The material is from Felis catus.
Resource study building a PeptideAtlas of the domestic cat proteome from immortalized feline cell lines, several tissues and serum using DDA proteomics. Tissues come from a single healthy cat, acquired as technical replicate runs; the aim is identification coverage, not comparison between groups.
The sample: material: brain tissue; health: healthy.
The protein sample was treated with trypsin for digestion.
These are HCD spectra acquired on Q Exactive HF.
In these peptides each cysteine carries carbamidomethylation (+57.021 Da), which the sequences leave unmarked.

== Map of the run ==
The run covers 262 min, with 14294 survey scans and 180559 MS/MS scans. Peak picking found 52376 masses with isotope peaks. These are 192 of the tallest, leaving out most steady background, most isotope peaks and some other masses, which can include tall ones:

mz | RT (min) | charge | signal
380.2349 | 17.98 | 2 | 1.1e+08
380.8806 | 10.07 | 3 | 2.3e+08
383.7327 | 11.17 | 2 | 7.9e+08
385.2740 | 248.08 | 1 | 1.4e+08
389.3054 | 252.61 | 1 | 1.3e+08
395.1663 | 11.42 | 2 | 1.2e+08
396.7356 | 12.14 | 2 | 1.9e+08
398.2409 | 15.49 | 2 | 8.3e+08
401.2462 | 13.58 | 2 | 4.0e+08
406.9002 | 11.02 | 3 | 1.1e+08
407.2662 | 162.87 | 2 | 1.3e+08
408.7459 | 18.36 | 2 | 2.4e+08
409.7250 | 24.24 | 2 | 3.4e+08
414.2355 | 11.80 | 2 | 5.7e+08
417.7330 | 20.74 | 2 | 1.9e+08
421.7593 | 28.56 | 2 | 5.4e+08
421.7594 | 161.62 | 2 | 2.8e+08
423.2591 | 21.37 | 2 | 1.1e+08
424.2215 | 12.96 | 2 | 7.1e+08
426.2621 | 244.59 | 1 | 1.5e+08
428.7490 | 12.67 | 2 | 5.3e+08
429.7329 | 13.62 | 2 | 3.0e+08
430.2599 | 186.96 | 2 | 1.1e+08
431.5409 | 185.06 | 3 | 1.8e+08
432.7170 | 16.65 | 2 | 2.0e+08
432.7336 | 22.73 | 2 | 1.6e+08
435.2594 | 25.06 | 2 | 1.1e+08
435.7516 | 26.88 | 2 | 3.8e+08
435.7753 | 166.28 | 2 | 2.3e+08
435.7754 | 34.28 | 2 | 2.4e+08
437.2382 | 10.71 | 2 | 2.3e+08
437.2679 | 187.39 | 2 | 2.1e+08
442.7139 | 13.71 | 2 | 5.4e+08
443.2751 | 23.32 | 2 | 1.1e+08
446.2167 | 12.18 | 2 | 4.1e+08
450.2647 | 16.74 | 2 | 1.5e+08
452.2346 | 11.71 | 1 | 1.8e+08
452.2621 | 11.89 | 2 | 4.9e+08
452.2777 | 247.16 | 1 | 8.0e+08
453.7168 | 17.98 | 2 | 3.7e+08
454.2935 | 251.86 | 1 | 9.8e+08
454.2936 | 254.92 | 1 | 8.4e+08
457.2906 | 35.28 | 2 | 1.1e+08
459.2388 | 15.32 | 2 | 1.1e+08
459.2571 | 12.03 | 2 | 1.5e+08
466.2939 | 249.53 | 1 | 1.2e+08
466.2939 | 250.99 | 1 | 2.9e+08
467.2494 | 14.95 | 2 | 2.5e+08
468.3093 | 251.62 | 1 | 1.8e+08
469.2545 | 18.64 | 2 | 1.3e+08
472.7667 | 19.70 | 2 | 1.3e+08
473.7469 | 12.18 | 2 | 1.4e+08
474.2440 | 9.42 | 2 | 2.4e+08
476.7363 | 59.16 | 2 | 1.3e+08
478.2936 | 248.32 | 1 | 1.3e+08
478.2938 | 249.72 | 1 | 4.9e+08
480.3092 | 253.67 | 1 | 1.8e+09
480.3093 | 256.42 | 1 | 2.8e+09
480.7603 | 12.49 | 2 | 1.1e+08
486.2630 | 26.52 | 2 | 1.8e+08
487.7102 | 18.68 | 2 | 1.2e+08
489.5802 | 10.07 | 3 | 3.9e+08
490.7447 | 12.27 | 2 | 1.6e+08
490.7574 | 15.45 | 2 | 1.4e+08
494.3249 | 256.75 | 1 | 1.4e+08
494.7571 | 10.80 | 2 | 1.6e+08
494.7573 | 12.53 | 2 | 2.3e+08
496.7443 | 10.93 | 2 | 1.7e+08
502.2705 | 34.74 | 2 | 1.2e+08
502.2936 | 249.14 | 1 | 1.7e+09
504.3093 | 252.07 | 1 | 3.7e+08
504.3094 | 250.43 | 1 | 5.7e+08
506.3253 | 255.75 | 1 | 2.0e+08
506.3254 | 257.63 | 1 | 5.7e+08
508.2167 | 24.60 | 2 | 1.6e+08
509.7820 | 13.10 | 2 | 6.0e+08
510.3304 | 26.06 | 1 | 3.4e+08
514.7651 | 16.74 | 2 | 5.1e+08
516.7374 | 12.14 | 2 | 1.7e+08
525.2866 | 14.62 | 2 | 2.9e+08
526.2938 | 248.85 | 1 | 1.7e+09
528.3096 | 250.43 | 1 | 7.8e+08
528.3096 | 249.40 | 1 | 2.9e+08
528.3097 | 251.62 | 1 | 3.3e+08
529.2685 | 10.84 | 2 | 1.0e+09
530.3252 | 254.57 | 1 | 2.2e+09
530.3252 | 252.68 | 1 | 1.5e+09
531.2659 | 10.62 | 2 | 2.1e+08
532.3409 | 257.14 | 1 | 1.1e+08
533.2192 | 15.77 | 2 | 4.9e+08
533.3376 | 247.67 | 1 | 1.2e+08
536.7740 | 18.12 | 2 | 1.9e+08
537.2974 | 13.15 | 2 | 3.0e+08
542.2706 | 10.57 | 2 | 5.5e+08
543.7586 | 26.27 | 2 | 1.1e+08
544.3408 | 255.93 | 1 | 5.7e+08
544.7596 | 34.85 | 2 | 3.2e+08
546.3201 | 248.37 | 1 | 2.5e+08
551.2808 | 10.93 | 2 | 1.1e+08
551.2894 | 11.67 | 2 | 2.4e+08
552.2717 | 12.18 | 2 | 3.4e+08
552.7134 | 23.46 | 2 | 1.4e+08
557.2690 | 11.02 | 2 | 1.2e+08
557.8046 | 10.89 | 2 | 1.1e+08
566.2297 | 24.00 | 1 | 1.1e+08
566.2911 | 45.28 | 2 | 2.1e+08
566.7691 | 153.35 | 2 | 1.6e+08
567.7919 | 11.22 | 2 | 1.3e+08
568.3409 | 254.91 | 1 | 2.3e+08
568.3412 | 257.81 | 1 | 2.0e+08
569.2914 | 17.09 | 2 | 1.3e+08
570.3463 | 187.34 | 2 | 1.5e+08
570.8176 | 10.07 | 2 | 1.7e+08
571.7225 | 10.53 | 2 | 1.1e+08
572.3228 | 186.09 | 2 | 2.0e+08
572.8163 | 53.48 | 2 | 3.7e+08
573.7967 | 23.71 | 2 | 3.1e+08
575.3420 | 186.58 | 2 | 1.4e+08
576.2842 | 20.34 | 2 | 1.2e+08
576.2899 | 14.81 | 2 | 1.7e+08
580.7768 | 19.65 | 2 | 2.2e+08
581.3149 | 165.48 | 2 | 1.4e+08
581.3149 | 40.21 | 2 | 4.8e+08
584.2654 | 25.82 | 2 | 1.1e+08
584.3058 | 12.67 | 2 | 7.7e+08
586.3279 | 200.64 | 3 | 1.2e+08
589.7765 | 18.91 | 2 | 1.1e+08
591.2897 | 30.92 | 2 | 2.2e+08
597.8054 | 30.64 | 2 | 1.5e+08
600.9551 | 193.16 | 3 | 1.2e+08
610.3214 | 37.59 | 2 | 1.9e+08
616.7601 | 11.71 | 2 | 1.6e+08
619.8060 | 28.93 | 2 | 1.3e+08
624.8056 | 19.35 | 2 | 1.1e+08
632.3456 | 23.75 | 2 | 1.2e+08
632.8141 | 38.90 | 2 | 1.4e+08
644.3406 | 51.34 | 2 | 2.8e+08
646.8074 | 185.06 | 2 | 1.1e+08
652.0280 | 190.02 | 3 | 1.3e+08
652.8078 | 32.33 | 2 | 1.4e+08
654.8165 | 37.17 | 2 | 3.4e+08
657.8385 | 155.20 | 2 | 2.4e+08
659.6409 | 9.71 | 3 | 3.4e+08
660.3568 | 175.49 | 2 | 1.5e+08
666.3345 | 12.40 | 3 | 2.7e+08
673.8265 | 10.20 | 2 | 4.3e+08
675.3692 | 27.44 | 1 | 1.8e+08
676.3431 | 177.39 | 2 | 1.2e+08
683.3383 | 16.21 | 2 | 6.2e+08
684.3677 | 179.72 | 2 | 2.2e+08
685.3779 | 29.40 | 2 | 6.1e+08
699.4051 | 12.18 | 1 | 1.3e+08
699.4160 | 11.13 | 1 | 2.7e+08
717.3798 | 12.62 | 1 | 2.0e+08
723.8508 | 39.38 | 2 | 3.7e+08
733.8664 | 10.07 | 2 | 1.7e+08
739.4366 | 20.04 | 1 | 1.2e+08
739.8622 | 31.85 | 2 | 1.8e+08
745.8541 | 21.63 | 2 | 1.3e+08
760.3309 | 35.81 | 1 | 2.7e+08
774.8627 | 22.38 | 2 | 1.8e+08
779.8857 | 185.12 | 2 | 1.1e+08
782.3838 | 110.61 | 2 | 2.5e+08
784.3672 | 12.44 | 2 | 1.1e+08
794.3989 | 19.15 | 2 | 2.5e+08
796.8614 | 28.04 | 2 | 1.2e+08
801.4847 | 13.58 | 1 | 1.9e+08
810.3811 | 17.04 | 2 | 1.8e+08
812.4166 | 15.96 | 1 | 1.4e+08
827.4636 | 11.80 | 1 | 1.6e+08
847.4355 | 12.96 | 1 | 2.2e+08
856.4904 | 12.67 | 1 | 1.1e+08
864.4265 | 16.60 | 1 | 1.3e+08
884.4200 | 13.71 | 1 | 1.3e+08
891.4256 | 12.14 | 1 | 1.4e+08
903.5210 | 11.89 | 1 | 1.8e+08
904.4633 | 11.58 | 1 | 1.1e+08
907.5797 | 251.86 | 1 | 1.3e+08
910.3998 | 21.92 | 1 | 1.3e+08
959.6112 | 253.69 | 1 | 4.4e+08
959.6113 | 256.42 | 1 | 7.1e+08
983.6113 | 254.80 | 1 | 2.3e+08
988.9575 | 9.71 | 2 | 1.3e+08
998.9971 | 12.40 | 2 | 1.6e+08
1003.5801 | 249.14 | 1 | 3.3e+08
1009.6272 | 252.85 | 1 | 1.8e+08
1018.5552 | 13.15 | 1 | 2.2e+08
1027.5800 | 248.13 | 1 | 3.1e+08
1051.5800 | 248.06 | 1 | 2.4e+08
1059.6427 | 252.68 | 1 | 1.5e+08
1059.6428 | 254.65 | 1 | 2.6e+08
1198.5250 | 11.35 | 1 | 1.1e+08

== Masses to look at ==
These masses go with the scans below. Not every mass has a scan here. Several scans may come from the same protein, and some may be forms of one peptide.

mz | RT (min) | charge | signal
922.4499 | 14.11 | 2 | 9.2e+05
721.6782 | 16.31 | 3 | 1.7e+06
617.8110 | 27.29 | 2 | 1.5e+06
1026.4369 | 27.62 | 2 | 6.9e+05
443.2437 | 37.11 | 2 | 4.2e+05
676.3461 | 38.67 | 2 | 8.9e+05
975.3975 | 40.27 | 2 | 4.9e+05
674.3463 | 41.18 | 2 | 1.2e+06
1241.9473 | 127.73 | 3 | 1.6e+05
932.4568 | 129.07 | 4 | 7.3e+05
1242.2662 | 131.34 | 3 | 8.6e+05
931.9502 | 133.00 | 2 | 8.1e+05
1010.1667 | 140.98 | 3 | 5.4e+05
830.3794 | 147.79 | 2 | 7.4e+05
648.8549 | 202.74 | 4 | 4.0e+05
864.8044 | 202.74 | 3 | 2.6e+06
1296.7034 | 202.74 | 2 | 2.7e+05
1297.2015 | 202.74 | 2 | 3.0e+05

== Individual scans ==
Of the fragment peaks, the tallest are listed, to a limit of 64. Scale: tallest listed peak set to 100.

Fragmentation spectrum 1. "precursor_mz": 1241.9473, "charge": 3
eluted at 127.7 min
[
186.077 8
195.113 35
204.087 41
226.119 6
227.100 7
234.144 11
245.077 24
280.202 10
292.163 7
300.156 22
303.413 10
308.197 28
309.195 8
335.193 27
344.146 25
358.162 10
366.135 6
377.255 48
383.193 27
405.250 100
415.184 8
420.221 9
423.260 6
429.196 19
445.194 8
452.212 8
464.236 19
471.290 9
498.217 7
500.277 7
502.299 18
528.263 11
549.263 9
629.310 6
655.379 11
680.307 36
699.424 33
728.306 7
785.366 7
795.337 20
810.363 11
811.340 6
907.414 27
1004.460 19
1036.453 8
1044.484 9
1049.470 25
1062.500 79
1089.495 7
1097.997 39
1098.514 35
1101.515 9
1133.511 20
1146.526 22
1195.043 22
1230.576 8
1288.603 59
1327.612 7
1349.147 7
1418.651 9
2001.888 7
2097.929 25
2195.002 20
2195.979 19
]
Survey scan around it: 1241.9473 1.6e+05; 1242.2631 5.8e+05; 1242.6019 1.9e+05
Fragment ions: [(234.144, "y2"), (292.163, "int PPP"), (300.156, "b3"), (308.197, "int PPL"), (335.193, "y3"), (344.146, "int DEV"), (358.162, "int LDE"), (383.193, "int PGLD"), (405.250, "int PPPL"), (420.221, "int QPPP"), (429.196, "b4"), (445.194, "int DEVT"), (452.212, "int PPQE"), (464.236, "y4"), (502.299, "int PPPLP"), (528.263, "b5"), (549.263, "int PPPQE"), (629.310, "b6"), (680.307, "y6"), (785.366, "b8-H2O"), (795.337, "y7"), (1044.484, "y10-H2O"), (1049.470, "y19++"), (1062.500, "y10"), (1089.495, "y20-NH3++"), (1097.997, "y20++"), (1146.526, "y21++"), (1195.043, "y22++"), (1288.603, "y12"), (2097.929, "y19"), (2195.002, "y20")]
Candidates, best first:
1) ALDEVTSSQPPPLPPPPPQETQEPEPGLDSEETSK: very likely
Source protein: ADF-H domain-containing protein (DBN1, A0ABI7Y810)

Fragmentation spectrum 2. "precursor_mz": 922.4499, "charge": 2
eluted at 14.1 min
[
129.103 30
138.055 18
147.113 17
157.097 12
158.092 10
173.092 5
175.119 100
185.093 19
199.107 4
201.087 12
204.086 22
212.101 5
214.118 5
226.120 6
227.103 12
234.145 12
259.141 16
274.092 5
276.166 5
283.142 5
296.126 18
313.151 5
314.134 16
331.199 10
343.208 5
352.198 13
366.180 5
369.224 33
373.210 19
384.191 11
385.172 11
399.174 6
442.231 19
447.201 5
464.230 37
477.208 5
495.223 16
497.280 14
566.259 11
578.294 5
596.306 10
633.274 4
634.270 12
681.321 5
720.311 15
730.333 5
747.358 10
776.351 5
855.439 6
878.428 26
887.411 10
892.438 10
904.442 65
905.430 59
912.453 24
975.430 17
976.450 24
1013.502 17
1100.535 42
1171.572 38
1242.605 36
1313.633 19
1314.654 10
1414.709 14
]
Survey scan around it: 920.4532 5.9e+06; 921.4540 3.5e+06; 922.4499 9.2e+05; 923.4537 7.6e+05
Fragment ions: [(158.092, "y1-NH3"), (173.092, "a2"), (175.119, "y1"), (201.087, "b2"), (214.118, "int AAA"), (352.198, "y3-NH3"), (369.224, "y3"), (497.280, "y4"), (855.439, "y8"), (912.453, "y9"), (1013.502, "y10"), (1100.535, "y11"), (1171.572, "y12"), (1242.605, "y13"), (1313.633, "y14"), (1414.709, "y15")]
Candidates, best first:
1) EAAGTTAAASTGGATEQPPR: near certain
Source protein: Spliceosome associated factor 1, recruiter of U4/U6.U5 tri-snRNP (SART1, A0ABI8AJ52)

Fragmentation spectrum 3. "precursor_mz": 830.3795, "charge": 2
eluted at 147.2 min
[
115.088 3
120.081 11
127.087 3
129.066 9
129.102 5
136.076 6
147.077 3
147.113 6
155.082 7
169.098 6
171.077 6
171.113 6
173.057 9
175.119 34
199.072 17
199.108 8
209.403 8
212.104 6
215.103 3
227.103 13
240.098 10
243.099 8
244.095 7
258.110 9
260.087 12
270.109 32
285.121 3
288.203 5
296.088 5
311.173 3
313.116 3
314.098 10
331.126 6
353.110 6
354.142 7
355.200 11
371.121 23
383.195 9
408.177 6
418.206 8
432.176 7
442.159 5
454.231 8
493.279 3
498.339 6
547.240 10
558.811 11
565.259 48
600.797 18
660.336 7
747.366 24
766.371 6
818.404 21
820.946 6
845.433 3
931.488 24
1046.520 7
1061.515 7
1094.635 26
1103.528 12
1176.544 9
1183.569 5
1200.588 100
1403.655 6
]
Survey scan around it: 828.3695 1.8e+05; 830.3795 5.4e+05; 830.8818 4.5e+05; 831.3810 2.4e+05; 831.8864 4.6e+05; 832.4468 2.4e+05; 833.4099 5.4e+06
Fragment ions: [(127.087, "int PG-CO"), (129.066, "int GA"), (155.082, "int PG"), (169.098, "int AP"), (173.057, "int DG"), (175.119, "y1"), (199.072, "b2-H2O"), (244.095, "int EN"), (260.087, "int SDG"), (270.109, "int PGD"), (314.098, "b3-H2O"), (331.126, "int SDGA"), (371.121, "b4-H2O"), (383.195, "int PGDL"), (418.206, "y3"), (442.159, "b5-H2O"), (454.231, "int PGDLA"), (600.797, "y11++"), (660.336, "y5"), (747.366, "y6"), (818.404, "y7"), (931.488, "y8"), (1046.520, "y9"), (1103.528, "y10"), (1183.569, "y11-NH3"), (1200.588, "y11")]
Candidates, best first:
1) ESDGAPGDLASLENER: near certain
Source protein: Sorbin and SH3 domain containing 1 (SORBS1, A0ABI7WWU1)

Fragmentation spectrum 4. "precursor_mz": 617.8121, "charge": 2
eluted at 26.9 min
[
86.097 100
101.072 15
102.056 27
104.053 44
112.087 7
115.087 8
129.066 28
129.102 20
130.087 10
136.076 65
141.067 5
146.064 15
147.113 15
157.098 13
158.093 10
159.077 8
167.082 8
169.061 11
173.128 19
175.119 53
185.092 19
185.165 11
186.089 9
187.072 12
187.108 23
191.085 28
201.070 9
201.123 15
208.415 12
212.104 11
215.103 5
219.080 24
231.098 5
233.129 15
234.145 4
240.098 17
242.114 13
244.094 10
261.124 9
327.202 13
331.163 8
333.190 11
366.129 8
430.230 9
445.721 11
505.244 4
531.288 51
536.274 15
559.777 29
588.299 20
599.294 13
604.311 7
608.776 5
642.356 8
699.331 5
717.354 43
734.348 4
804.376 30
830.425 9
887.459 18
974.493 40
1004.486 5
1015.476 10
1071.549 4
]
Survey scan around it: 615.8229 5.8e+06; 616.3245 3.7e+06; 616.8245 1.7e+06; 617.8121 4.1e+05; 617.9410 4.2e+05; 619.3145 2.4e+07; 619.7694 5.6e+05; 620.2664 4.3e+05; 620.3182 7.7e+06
Fragment ions: [(86.097, "imm. L/I"), (102.056, "imm. E"), (112.087, "imm. R-NH3"), (136.076, "imm. Y"), (141.067, "int SA-H2O"), (157.098, "int PS-CO"), (158.093, "y1-NH3"), (159.077, "int SA"), (167.082, "int PS-H2O"), (169.061, "int GE-H2O"), (175.119, "y1"), (185.092, "int PS"), (187.072, "int GE"), (233.129, "a2"), (242.114, "int PSG"), (261.124, "b2"), (333.190, "y3"), (531.288, "y5"), (536.274, "y11++"), (717.354, "y7"), (887.459, "y9"), (974.493, "y10"), (1071.549, "y11")]
Candidates, best first:
1) YPSGLGEPTSAR: near certain
Source protein: non-specific serine/threonine protein kinase (WNK2, A0ABI7X287)

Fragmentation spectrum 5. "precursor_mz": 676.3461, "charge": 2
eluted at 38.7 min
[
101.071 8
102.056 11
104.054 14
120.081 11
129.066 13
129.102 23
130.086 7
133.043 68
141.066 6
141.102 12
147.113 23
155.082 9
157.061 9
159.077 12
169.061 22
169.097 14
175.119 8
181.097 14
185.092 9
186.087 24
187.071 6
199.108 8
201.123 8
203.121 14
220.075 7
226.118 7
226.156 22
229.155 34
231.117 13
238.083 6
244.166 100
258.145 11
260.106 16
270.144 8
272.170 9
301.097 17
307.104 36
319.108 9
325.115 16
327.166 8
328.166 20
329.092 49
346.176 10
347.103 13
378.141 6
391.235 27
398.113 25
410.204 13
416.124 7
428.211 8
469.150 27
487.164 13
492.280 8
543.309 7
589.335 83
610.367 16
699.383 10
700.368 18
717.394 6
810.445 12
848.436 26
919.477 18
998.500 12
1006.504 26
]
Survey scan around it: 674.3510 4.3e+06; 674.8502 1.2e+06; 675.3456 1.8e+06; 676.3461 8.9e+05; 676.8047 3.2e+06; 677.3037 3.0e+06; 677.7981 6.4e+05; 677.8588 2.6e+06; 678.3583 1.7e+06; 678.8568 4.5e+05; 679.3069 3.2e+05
Fragment ions: [(101.071, "a2"), (102.056, "imm. E"), (104.054, "imm. M"), (129.066, "b2"), (175.119, "y1"), (186.087, "b3"), (272.170, "y2"), (610.367, "y6"), (810.445, "y8"), (998.500, "y10")]
Candidates, best first:
1) GAGPAGMAEPAAVPR: very likely
Source protein: non-specific serine/threonine protein kinase (WNK2, A0ABI7X287)
Probably co-isolated: EGCSAMQPTFPK, charge 2, m/z 676.80; its peaks: y1 147.113, b2 187.071, y2 244.166, b3 347.103, y3 391.235, y4 492.280, y5 589.335, y6 717.394, y7 848.436, y9 1006.504

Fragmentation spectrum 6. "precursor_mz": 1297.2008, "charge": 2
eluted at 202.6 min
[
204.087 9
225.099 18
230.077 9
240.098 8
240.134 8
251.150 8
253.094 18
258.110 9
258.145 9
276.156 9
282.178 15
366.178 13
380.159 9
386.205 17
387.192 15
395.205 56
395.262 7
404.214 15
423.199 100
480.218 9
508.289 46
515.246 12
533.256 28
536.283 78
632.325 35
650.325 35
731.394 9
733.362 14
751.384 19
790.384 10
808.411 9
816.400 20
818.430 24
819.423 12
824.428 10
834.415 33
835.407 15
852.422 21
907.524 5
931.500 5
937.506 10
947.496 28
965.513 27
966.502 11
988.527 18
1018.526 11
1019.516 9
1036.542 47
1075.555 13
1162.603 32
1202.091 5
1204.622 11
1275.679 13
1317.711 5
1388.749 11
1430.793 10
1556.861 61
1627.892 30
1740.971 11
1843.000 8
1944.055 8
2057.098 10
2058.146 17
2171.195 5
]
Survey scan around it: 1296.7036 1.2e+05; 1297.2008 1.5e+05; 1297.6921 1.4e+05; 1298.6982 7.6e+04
Fragment ions: [(225.099, "int DH-CO"), (240.098, "int EQ-H2O"), (240.134, "int APA"), (251.150, "int HI"), (253.094, "int DH"), (258.110, "int EQ"), (258.145, "a3"), (276.156, "y2"), (366.178, "int DHI"), (386.205, "y3-H2O"), (387.192, "y3-NH3"), (395.205, "a4"), (395.262, "int PALI"), (404.214, "y3"), (423.199, "b4"), (480.218, "int DHIN"), (508.289, "a5"), (515.246, "y4-H2O"), (533.256, "y4"), (536.283, "b5"), (632.325, "y5"), (650.325, "b6"), (731.394, "y6"), (733.362, "b7-H2O"), (751.384, "b7"), (818.430, "y7"), (824.428, "a8"), (834.415, "b8-H2O"), (835.407, "b8-NH3"), (852.422, "b8"), (931.500, "y8"), (937.506, "a9"), (947.496, "b9-H2O"), (965.513, "b9"), (988.527, "y9"), (1018.526, "b10-H2O"), (1019.516, "b10-NH3"), (1036.542, "b10"), (1075.555, "y10"), (1162.603, "y11"), (1204.622, "b12"), (1275.679, "y12"), (1317.711, "b13"), (1388.749, "y13"), (1430.793, "b14"), (1556.861, "y15"), (1627.892, "y16"), (1740.971, "y17"), (1944.055, "b20-NH3"), (2057.098, "y20"), (2171.195, "b22-H2O")]
Candidates, best first:
1) AVDHINTTIAPALISSGLSVVEQEK via the M+1 peak: near certain
Source protein: phosphopyruvate hydratase (ENO2, A0ABI7YLD6)

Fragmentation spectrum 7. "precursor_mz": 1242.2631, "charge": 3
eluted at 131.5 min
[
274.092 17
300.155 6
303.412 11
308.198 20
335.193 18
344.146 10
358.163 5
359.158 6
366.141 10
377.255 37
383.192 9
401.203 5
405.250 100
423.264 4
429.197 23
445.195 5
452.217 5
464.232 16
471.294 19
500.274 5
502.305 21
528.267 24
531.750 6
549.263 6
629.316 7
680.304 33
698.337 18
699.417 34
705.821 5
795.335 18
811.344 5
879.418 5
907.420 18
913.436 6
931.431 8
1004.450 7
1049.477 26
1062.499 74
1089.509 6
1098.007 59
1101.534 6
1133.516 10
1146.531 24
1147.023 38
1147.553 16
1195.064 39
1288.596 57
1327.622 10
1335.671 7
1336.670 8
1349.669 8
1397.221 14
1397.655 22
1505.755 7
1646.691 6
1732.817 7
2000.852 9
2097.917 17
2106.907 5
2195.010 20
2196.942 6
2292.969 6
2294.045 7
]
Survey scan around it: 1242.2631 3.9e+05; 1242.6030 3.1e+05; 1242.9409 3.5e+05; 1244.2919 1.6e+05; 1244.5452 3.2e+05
Fragment ions: [(300.155, "b3"), (308.198, "int PPL"), (335.193, "y3"), (344.146, "int DEV"), (358.163, "int LDE"), (359.158, "int QET"), (383.192, "int PGLD"), (401.203, "a4"), (405.250, "int PPPL"), (429.197, "b4"), (445.195, "int DEVT"), (452.217, "int PPQE"), (464.232, "y4"), (500.274, "a5"), (502.305, "int PPPLP"), (528.267, "b5"), (531.750, "y10++"), (549.263, "int PPPQE"), (629.316, "b6"), (680.304, "y6"), (698.337, "b7-H2O"), (795.335, "y7"), (913.436, "b9-H2O"), (931.431, "b9"), (1049.477, "y19++"), (1062.499, "y10"), (1089.509, "y20-NH3++"), (1098.007, "y20++"), (1146.531, "y21++"), (1147.023, "y21++ M+1"), (1195.064, "y22++"), (1288.596, "y12"), (1335.671, "b13"), (1336.670, "b13 M+1"), (2097.917, "y19"), (2195.010, "y20")]
Candidates, best first:
1) ALDEVTSSQPPPLPPPPPQETQEPEPGLDSEETSK via the M+1 peak: very likely
Source protein: ADF-H domain-containing protein (DBN1, A0ABI7Y810)

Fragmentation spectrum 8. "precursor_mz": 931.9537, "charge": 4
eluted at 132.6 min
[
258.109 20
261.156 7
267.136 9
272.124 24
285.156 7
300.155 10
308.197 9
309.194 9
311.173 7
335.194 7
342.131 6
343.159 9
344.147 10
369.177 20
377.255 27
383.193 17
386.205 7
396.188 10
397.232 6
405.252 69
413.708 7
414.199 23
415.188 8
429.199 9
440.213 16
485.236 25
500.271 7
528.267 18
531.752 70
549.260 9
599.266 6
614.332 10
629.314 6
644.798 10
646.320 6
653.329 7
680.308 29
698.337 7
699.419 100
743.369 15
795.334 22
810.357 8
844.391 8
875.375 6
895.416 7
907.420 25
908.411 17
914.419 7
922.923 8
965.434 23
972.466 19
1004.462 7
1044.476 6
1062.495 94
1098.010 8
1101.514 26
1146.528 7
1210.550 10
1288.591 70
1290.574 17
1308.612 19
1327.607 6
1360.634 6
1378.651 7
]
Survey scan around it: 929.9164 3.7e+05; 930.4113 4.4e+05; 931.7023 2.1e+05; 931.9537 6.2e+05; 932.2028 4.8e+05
Fragment ions: [(300.155, "b3"), (308.197, "int PPL"), (335.194, "y3"), (344.147, "int DEV"), (383.193, "int PGLD"), (405.252, "int PPPL"), (429.199, "b4"), (500.271, "a5"), (528.267, "b5"), (531.752, "y10++"), (599.266, "int PGLDSE"), (614.332, "int PPPPPQ"), (629.314, "b6"), (644.798, "y12++"), (646.320, "int PPPPQE"), (680.308, "y6"), (698.337, "b7-H2O"), (795.334, "y7"), (908.411, "y8"), (914.419, "b9-NH3"), (965.434, "y9"), (1044.476, "y10-H2O"), (1062.495, "y10"), (1098.010, "y20++"), (1146.528, "y21++"), (1288.591, "y12")]
Candidates, best first:
1) ALDEVTSSQPPPLPPPPPQETQEPEPGLDSEETSK via the M+1 peak: likely
2) ALDEVTSSQ[Deamidated]PPPLPPPPPQETQEPEPGLDSEETSK: long shot
Source protein: ADF-H domain-containing protein (DBN1, A0ABI7Y810)

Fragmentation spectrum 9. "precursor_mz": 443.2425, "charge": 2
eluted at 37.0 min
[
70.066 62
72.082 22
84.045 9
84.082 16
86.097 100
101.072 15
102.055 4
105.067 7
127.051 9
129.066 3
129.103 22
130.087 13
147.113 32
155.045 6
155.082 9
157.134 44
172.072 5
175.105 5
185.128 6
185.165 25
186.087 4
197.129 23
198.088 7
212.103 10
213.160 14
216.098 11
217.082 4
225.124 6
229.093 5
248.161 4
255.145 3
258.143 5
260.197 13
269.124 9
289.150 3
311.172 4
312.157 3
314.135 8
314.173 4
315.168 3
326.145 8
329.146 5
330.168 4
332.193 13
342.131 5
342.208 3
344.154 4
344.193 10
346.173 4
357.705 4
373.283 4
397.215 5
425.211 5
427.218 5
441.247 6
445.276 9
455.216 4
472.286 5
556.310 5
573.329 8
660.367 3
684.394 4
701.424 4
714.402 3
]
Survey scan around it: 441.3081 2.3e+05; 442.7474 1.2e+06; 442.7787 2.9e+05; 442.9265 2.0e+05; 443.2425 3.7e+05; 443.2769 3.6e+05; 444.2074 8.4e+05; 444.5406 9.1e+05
Fragment ions: [(70.066, "imm. P"), (84.082, "imm. K-NH3"), (129.103, "y1-H2O"), (130.087, "y1-NH3"), (147.113, "y1"), (155.045, "b2-NH3"), (172.072, "b2"), (212.103, "int GPG"), (248.161, "y2"), (269.124, "b3"), (326.145, "b4"), (357.705, "y7++"), (445.276, "y4-H2O")]
Candidates, best first:
1) NGPGPSKTK: near certain
Source protein: Fibronectin (FN1, A0ABI7ZUC0)

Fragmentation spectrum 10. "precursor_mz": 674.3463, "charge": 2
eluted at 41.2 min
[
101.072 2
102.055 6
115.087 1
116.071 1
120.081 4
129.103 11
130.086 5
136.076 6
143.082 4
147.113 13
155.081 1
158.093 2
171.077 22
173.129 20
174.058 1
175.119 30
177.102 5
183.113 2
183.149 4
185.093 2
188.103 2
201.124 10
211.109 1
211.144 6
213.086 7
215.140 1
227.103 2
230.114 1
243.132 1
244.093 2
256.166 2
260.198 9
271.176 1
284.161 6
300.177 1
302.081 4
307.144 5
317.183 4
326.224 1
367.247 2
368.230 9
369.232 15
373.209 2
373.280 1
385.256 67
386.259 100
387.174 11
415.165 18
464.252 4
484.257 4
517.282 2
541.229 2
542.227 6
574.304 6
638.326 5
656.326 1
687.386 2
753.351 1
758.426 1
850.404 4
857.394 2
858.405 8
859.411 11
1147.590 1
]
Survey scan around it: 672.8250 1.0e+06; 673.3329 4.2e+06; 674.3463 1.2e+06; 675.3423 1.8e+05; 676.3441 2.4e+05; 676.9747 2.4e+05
Fragment ions: [(129.103, "y1-H2O"), (130.086, "y1-NH3"), (147.113, "y1"), (173.129, "a2"), (183.113, "b2-H2O"), (201.124, "b2"), (307.144, "y2"), (517.282, "y4"), (574.304, "y5"), (687.386, "y6"), (758.426, "y7"), (1147.590, "y11")]
Candidates, best first:
1) TVSTSNALGPLCK: very likely
Source protein: Sorbin and SH3 domain containing 1 (SORBS1, A0ABI7WWU1)

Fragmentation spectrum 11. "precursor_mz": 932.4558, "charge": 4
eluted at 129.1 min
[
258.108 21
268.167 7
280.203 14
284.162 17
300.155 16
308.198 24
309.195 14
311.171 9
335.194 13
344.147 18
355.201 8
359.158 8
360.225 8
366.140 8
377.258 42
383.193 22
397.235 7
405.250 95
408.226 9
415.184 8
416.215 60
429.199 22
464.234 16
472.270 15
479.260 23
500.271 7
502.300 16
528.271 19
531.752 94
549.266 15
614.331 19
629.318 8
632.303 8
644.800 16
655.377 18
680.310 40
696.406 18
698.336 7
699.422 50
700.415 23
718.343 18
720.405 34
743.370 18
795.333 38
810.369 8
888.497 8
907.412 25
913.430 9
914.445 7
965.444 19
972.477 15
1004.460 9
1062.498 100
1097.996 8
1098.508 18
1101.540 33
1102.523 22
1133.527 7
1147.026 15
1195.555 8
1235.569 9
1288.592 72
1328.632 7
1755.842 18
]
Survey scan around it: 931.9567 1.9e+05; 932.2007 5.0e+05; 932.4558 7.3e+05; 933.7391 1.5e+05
Fragment ions: [(268.167, "int PGL"), (300.155, "b3"), (308.198, "int PPL"), (335.194, "y3"), (344.147, "int DEV"), (359.158, "int QET"), (383.193, "int PGLD"), (405.250, "int PPPL"), (429.199, "b4"), (464.234, "y4"), (500.271, "a5"), (502.300, "int PPPLP"), (528.271, "b5"), (531.752, "y10++"), (549.266, "int PPPQE"), (614.331, "int PPPPPQ"), (629.318, "b6"), (644.800, "y12++"), (680.310, "y6"), (698.336, "b7-H2O"), (795.333, "y7"), (913.430, "b9-H2O"), (965.444, "y9"), (1062.498, "y10"), (1097.996, "y20++"), (1288.592, "y12")]
Candidates, best first:
1) ALDEVTSSQPPPLPPPPPQETQEPEPGLDSEETSK via the M+3 peak: toss-up
2) ALDEVTSSQPPPLPPPPPQETQ[Deamidated]EPEPGLDSEETSK via the M+2 peak: long shot
3) ALDEVTSSQPPPLPPPPPQ[Deamidated]ETQEPEPGLDSEETSK via the M+2 peak: long shot
Source protein: ADF-H domain-containing protein (DBN1, A0ABI7Y810)

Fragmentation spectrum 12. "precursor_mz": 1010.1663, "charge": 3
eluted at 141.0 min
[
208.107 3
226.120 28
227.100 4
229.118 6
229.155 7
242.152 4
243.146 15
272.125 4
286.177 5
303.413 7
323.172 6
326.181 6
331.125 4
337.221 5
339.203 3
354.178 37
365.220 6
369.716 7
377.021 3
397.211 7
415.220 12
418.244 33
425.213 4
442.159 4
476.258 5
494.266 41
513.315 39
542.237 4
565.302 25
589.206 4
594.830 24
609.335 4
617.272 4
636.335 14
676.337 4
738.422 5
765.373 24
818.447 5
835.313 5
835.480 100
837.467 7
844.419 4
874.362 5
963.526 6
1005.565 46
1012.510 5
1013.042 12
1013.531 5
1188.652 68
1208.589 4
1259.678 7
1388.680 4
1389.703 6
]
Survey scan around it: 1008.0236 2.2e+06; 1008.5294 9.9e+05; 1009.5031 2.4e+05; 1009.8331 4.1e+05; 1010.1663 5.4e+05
Fragment ions: [(226.120, "int QP"), (227.100, "int EP"), (229.118, "int VE"), (242.152, "int LQ"), (272.125, "int EAA"), (286.177, "b3"), (323.172, "int QPP"), (331.125, "int SDQ"), (339.203, "int QPL"), (354.178, "int PGAQ"), (365.220, "int PPGL"), (369.716, "y6++"), (397.211, "b4-H2O"), (415.220, "b4"), (418.244, "y7++"), (513.315, "y4"), (565.302, "int PPGLEA"), (594.830, "y11++"), (617.272, "b6"), (738.422, "y6"), (818.447, "y7-NH3"), (835.480, "y7"), (874.362, "b8"), (963.526, "y8"), (1188.652, "y11"), (1259.678, "y12")]
Candidates, best first:
1) SVVESDQEEPPGLEAAEAPGAQPPQPLQR via the M+2 peak: very likely
Source protein: non-specific serine/threonine protein kinase (WNK2, A0ABI7X287)

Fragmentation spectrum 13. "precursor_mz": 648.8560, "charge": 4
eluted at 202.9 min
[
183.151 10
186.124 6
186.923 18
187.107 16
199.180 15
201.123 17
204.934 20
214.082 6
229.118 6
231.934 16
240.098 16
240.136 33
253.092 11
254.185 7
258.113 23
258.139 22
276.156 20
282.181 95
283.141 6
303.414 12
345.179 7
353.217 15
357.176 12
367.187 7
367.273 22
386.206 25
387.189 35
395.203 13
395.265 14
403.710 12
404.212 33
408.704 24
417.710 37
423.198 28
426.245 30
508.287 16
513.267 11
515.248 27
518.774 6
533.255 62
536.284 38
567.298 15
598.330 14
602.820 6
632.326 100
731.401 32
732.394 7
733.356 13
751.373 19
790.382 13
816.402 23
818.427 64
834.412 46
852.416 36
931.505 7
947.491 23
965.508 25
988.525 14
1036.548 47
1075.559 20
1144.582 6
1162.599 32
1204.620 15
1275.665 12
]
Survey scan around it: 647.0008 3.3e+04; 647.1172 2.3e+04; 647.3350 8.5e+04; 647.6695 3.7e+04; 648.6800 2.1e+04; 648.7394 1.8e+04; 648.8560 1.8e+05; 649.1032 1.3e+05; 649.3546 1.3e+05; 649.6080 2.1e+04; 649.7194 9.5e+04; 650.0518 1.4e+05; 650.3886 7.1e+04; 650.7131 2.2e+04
Fragment ions: [(187.107, "int SV"), (201.123, "int IS"), (229.118, "int VE"), (240.136, "int APA"), (253.092, "int DH"), (276.156, "y2"), (282.181, "int IAP"), (345.179, "int ISSG"), (353.217, "int IAPA"), (357.176, "int VEQ"), (367.187, "b7-H2O++"), (386.206, "y3-H2O"), (387.189, "y3-NH3"), (395.203, "a4"), (395.265, "int PALI"), (404.212, "y3"), (417.710, "b8-H2O++"), (423.198, "b4"), (508.287, "a5"), (515.248, "y4-H2O"), (518.774, "b10++"), (533.255, "y4"), (536.284, "b5"), (567.298, "b11++"), (602.820, "b12++"), (632.326, "y5"), (731.401, "y6"), (733.356, "b7-H2O"), (751.373, "b7"), (818.427, "y7"), (834.412, "b8-H2O"), (852.416, "b8"), (931.505, "y8"), (947.491, "b9-H2O"), (965.508, "b9"), (988.525, "y9"), (1036.548, "b10"), (1075.559, "y10"), (1144.582, "y11-H2O"), (1162.599, "y11"), (1204.620, "b12"), (1275.665, "y12")]
Candidates, best first:
1) AVDHINTTIAPALISSGLSVVEQEK: near certain
Source protein: phosphopyruvate hydratase (ENO2, A0ABI7YLD6)

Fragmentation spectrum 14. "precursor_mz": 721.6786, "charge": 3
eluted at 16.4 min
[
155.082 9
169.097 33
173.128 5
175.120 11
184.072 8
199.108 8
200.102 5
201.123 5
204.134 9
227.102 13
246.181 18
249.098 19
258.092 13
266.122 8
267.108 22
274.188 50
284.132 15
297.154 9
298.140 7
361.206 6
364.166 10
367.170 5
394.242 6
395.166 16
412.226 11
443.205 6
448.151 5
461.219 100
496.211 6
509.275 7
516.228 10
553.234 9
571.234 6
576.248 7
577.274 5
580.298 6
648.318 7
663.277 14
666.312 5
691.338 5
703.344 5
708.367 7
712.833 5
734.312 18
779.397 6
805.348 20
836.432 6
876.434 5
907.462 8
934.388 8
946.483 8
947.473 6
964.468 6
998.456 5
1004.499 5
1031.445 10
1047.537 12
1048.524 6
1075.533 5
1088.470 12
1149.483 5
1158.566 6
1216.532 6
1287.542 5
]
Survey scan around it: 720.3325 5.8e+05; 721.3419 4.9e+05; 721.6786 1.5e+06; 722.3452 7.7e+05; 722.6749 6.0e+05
Fragment ions: [(169.097, "b2"), (200.102, "int AGA"), (204.134, "y2"), (297.154, "int PAQ"), (298.140, "int PEA"), (364.166, "y3"), (394.242, "int PPAK"), (443.205, "y4-H2O"), (461.219, "y4"), (509.275, "int PPAKD"), (516.228, "y10++"), (571.234, "int PEAASD"), (576.248, "y5"), (580.298, "b6"), (663.277, "y6"), (734.312, "y7"), (805.348, "y8"), (934.388, "y9"), (1004.499, "b11"), (1031.445, "y10"), (1075.533, "b12"), (1088.470, "y11"), (1216.532, "y13"), (1287.542, "y14")]
Candidates, best first:
1) APPAKDPAQAGAGPEAASDPCGK: near certain
Source protein: non-specific serine/threonine protein kinase (WNK2, A0ABI7X287)

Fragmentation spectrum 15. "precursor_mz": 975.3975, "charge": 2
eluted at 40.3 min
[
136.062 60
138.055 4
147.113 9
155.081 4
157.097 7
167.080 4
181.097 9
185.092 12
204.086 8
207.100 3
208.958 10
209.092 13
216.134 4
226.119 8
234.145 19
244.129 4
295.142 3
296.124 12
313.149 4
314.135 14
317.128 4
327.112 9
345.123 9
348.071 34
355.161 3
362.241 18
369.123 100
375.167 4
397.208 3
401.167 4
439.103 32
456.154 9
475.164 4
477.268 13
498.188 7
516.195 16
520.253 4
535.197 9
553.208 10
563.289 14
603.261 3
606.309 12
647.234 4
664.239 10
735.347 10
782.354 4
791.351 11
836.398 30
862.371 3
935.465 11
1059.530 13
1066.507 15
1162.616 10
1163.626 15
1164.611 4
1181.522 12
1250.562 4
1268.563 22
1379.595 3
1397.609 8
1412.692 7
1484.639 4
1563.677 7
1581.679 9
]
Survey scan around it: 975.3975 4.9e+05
Fragment ions: [(147.113, "y1"), (157.097, "int PS-CO"), (167.080, "int PS-H2O"), (181.097, "a2"), (185.092, "int PS"), (209.092, "b2"), (216.134, "y2-H2O"), (234.145, "y2"), (244.129, "int DK"), (296.124, "int PSE-H2O"), (314.135, "int PSE"), (327.112, "int CPS-H2O"), (345.123, "int CPS"), (362.241, "y3"), (369.123, "b3"), (401.167, "int PSES"), (475.164, "int TEED"), (477.268, "y4"), (516.195, "int PSESD"), (535.197, "b5-H2O"), (553.208, "b5"), (606.309, "y5"), (647.234, "int PSESDM"), (664.239, "b6-H2O"), (735.347, "y6"), (782.354, "y14-H2O++"), (791.351, "y14++"), (836.398, "y7"), (862.371, "y15-H2O++"), (935.465, "y8"), (1066.507, "y9"), (1181.522, "y10"), (1250.562, "y11-H2O"), (1268.563, "y11"), (1379.595, "y12-H2O"), (1397.609, "y12"), (1484.639, "y13"), (1563.677, "y14-H2O"), (1581.679, "y14")]
Candidates, best first:
1) [Gln->pyro-Glu]-QPCPSESDMVTEEDKSK: very likely
Source protein: PC4 and SFRS1-interacting protein (PSIP1, Q66T72)

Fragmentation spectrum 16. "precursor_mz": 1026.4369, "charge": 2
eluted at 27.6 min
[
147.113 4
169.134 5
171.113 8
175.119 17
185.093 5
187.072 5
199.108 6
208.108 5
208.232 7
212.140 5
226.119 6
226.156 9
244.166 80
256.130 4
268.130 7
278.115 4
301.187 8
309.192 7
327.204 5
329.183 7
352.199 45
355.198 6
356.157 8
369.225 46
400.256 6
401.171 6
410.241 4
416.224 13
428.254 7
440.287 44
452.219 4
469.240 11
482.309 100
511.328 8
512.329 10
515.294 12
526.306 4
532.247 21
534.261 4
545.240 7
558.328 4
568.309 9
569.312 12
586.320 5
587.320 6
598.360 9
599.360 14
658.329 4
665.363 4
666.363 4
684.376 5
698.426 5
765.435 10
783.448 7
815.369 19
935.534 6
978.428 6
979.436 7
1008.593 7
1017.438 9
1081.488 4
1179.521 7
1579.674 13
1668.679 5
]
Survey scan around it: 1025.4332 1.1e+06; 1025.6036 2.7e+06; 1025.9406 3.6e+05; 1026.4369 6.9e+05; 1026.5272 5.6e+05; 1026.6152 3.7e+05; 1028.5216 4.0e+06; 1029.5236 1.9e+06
Fragment ions: [(175.119, "y1"), (208.108, "b2-H2O"), (226.119, "b2"), (416.224, "y4"), (515.294, "y5"), (532.247, "y11-H2O++"), (1017.438, "precursor-H2O++"), (1081.488, "y11"), (1668.679, "y16")]
Candidates, best first:
1) QPSAPQSCDSYGGSDVPSGR: very likely
Source protein: non-specific serine/threonine protein kinase (WNK2, A0ABI7X287)

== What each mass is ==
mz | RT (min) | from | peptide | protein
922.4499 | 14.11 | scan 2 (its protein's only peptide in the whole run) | EAAGTTAAASTGGATEQPPR | SART1 (rests on one peptide)
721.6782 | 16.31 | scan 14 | APPAKDPAQAGAGPEAASDPCGK | WNK2
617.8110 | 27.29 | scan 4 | YPSGLGEPTSAR | WNK2
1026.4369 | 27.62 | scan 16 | QPSAPQSCDSYGGSDVPSGR | WNK2
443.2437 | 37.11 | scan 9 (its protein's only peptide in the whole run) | NGPGPSKTK | FN1 (rests on one peptide)
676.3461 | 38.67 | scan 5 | GAGPAGMAEPAAVPR | WNK2
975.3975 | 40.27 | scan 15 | [Gln->pyro-Glu]-QPCPSESDMVTEEDKSK | PSIP1
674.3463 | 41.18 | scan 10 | TVSTSNALGPLCK | SORBS1
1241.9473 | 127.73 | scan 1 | ALDEVTSSQPPPLPPPPPQETQEPEPGLDSEETSK | DBN1
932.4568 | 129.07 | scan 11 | ALDEVTSSQPPPLPPPPPQETQEPEPGLDSEETSK via the M+3 peak (uncertain) | DBN1
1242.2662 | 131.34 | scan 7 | ALDEVTSSQPPPLPPPPPQETQEPEPGLDSEETSK via the M+1 peak | DBN1
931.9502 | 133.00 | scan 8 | ALDEVTSSQPPPLPPPPPQETQEPEPGLDSEETSK via the M+1 peak (uncertain) | DBN1
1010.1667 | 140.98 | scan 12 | SVVESDQEEPPGLEAAEAPGAQPPQPLQR via the M+2 peak | WNK2
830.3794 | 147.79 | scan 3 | ESDGAPGDLASLENER | SORBS1
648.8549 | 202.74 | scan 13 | AVDHINTTIAPALISSGLSVVEQEK | ENO2
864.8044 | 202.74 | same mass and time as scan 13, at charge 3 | AVDHINTTIAPALISSGLSVVEQEK | ENO2
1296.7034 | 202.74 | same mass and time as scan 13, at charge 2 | AVDHINTTIAPALISSGLSVVEQEK | ENO2
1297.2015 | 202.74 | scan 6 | AVDHINTTIAPALISSGLSVVEQEK via the M+1 peak | ENO2

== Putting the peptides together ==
- Scans 3 and 10: 2 peptides of Sorbin and SH3 domain containing 1 (SORBS1, A0ABI7WWU1). These scans cover residues 542-557 and 607-619 of its 1404 residues.
- Scans 4, 5, 12, 14 and 16: 5 peptides of non-specific serine/threonine protein kinase (WNK2, A0ABI7X287). These scans cover residues 20-34, 49-77, 1077-1096, 1414-1425 and 1911-1933 of its 2197 residues.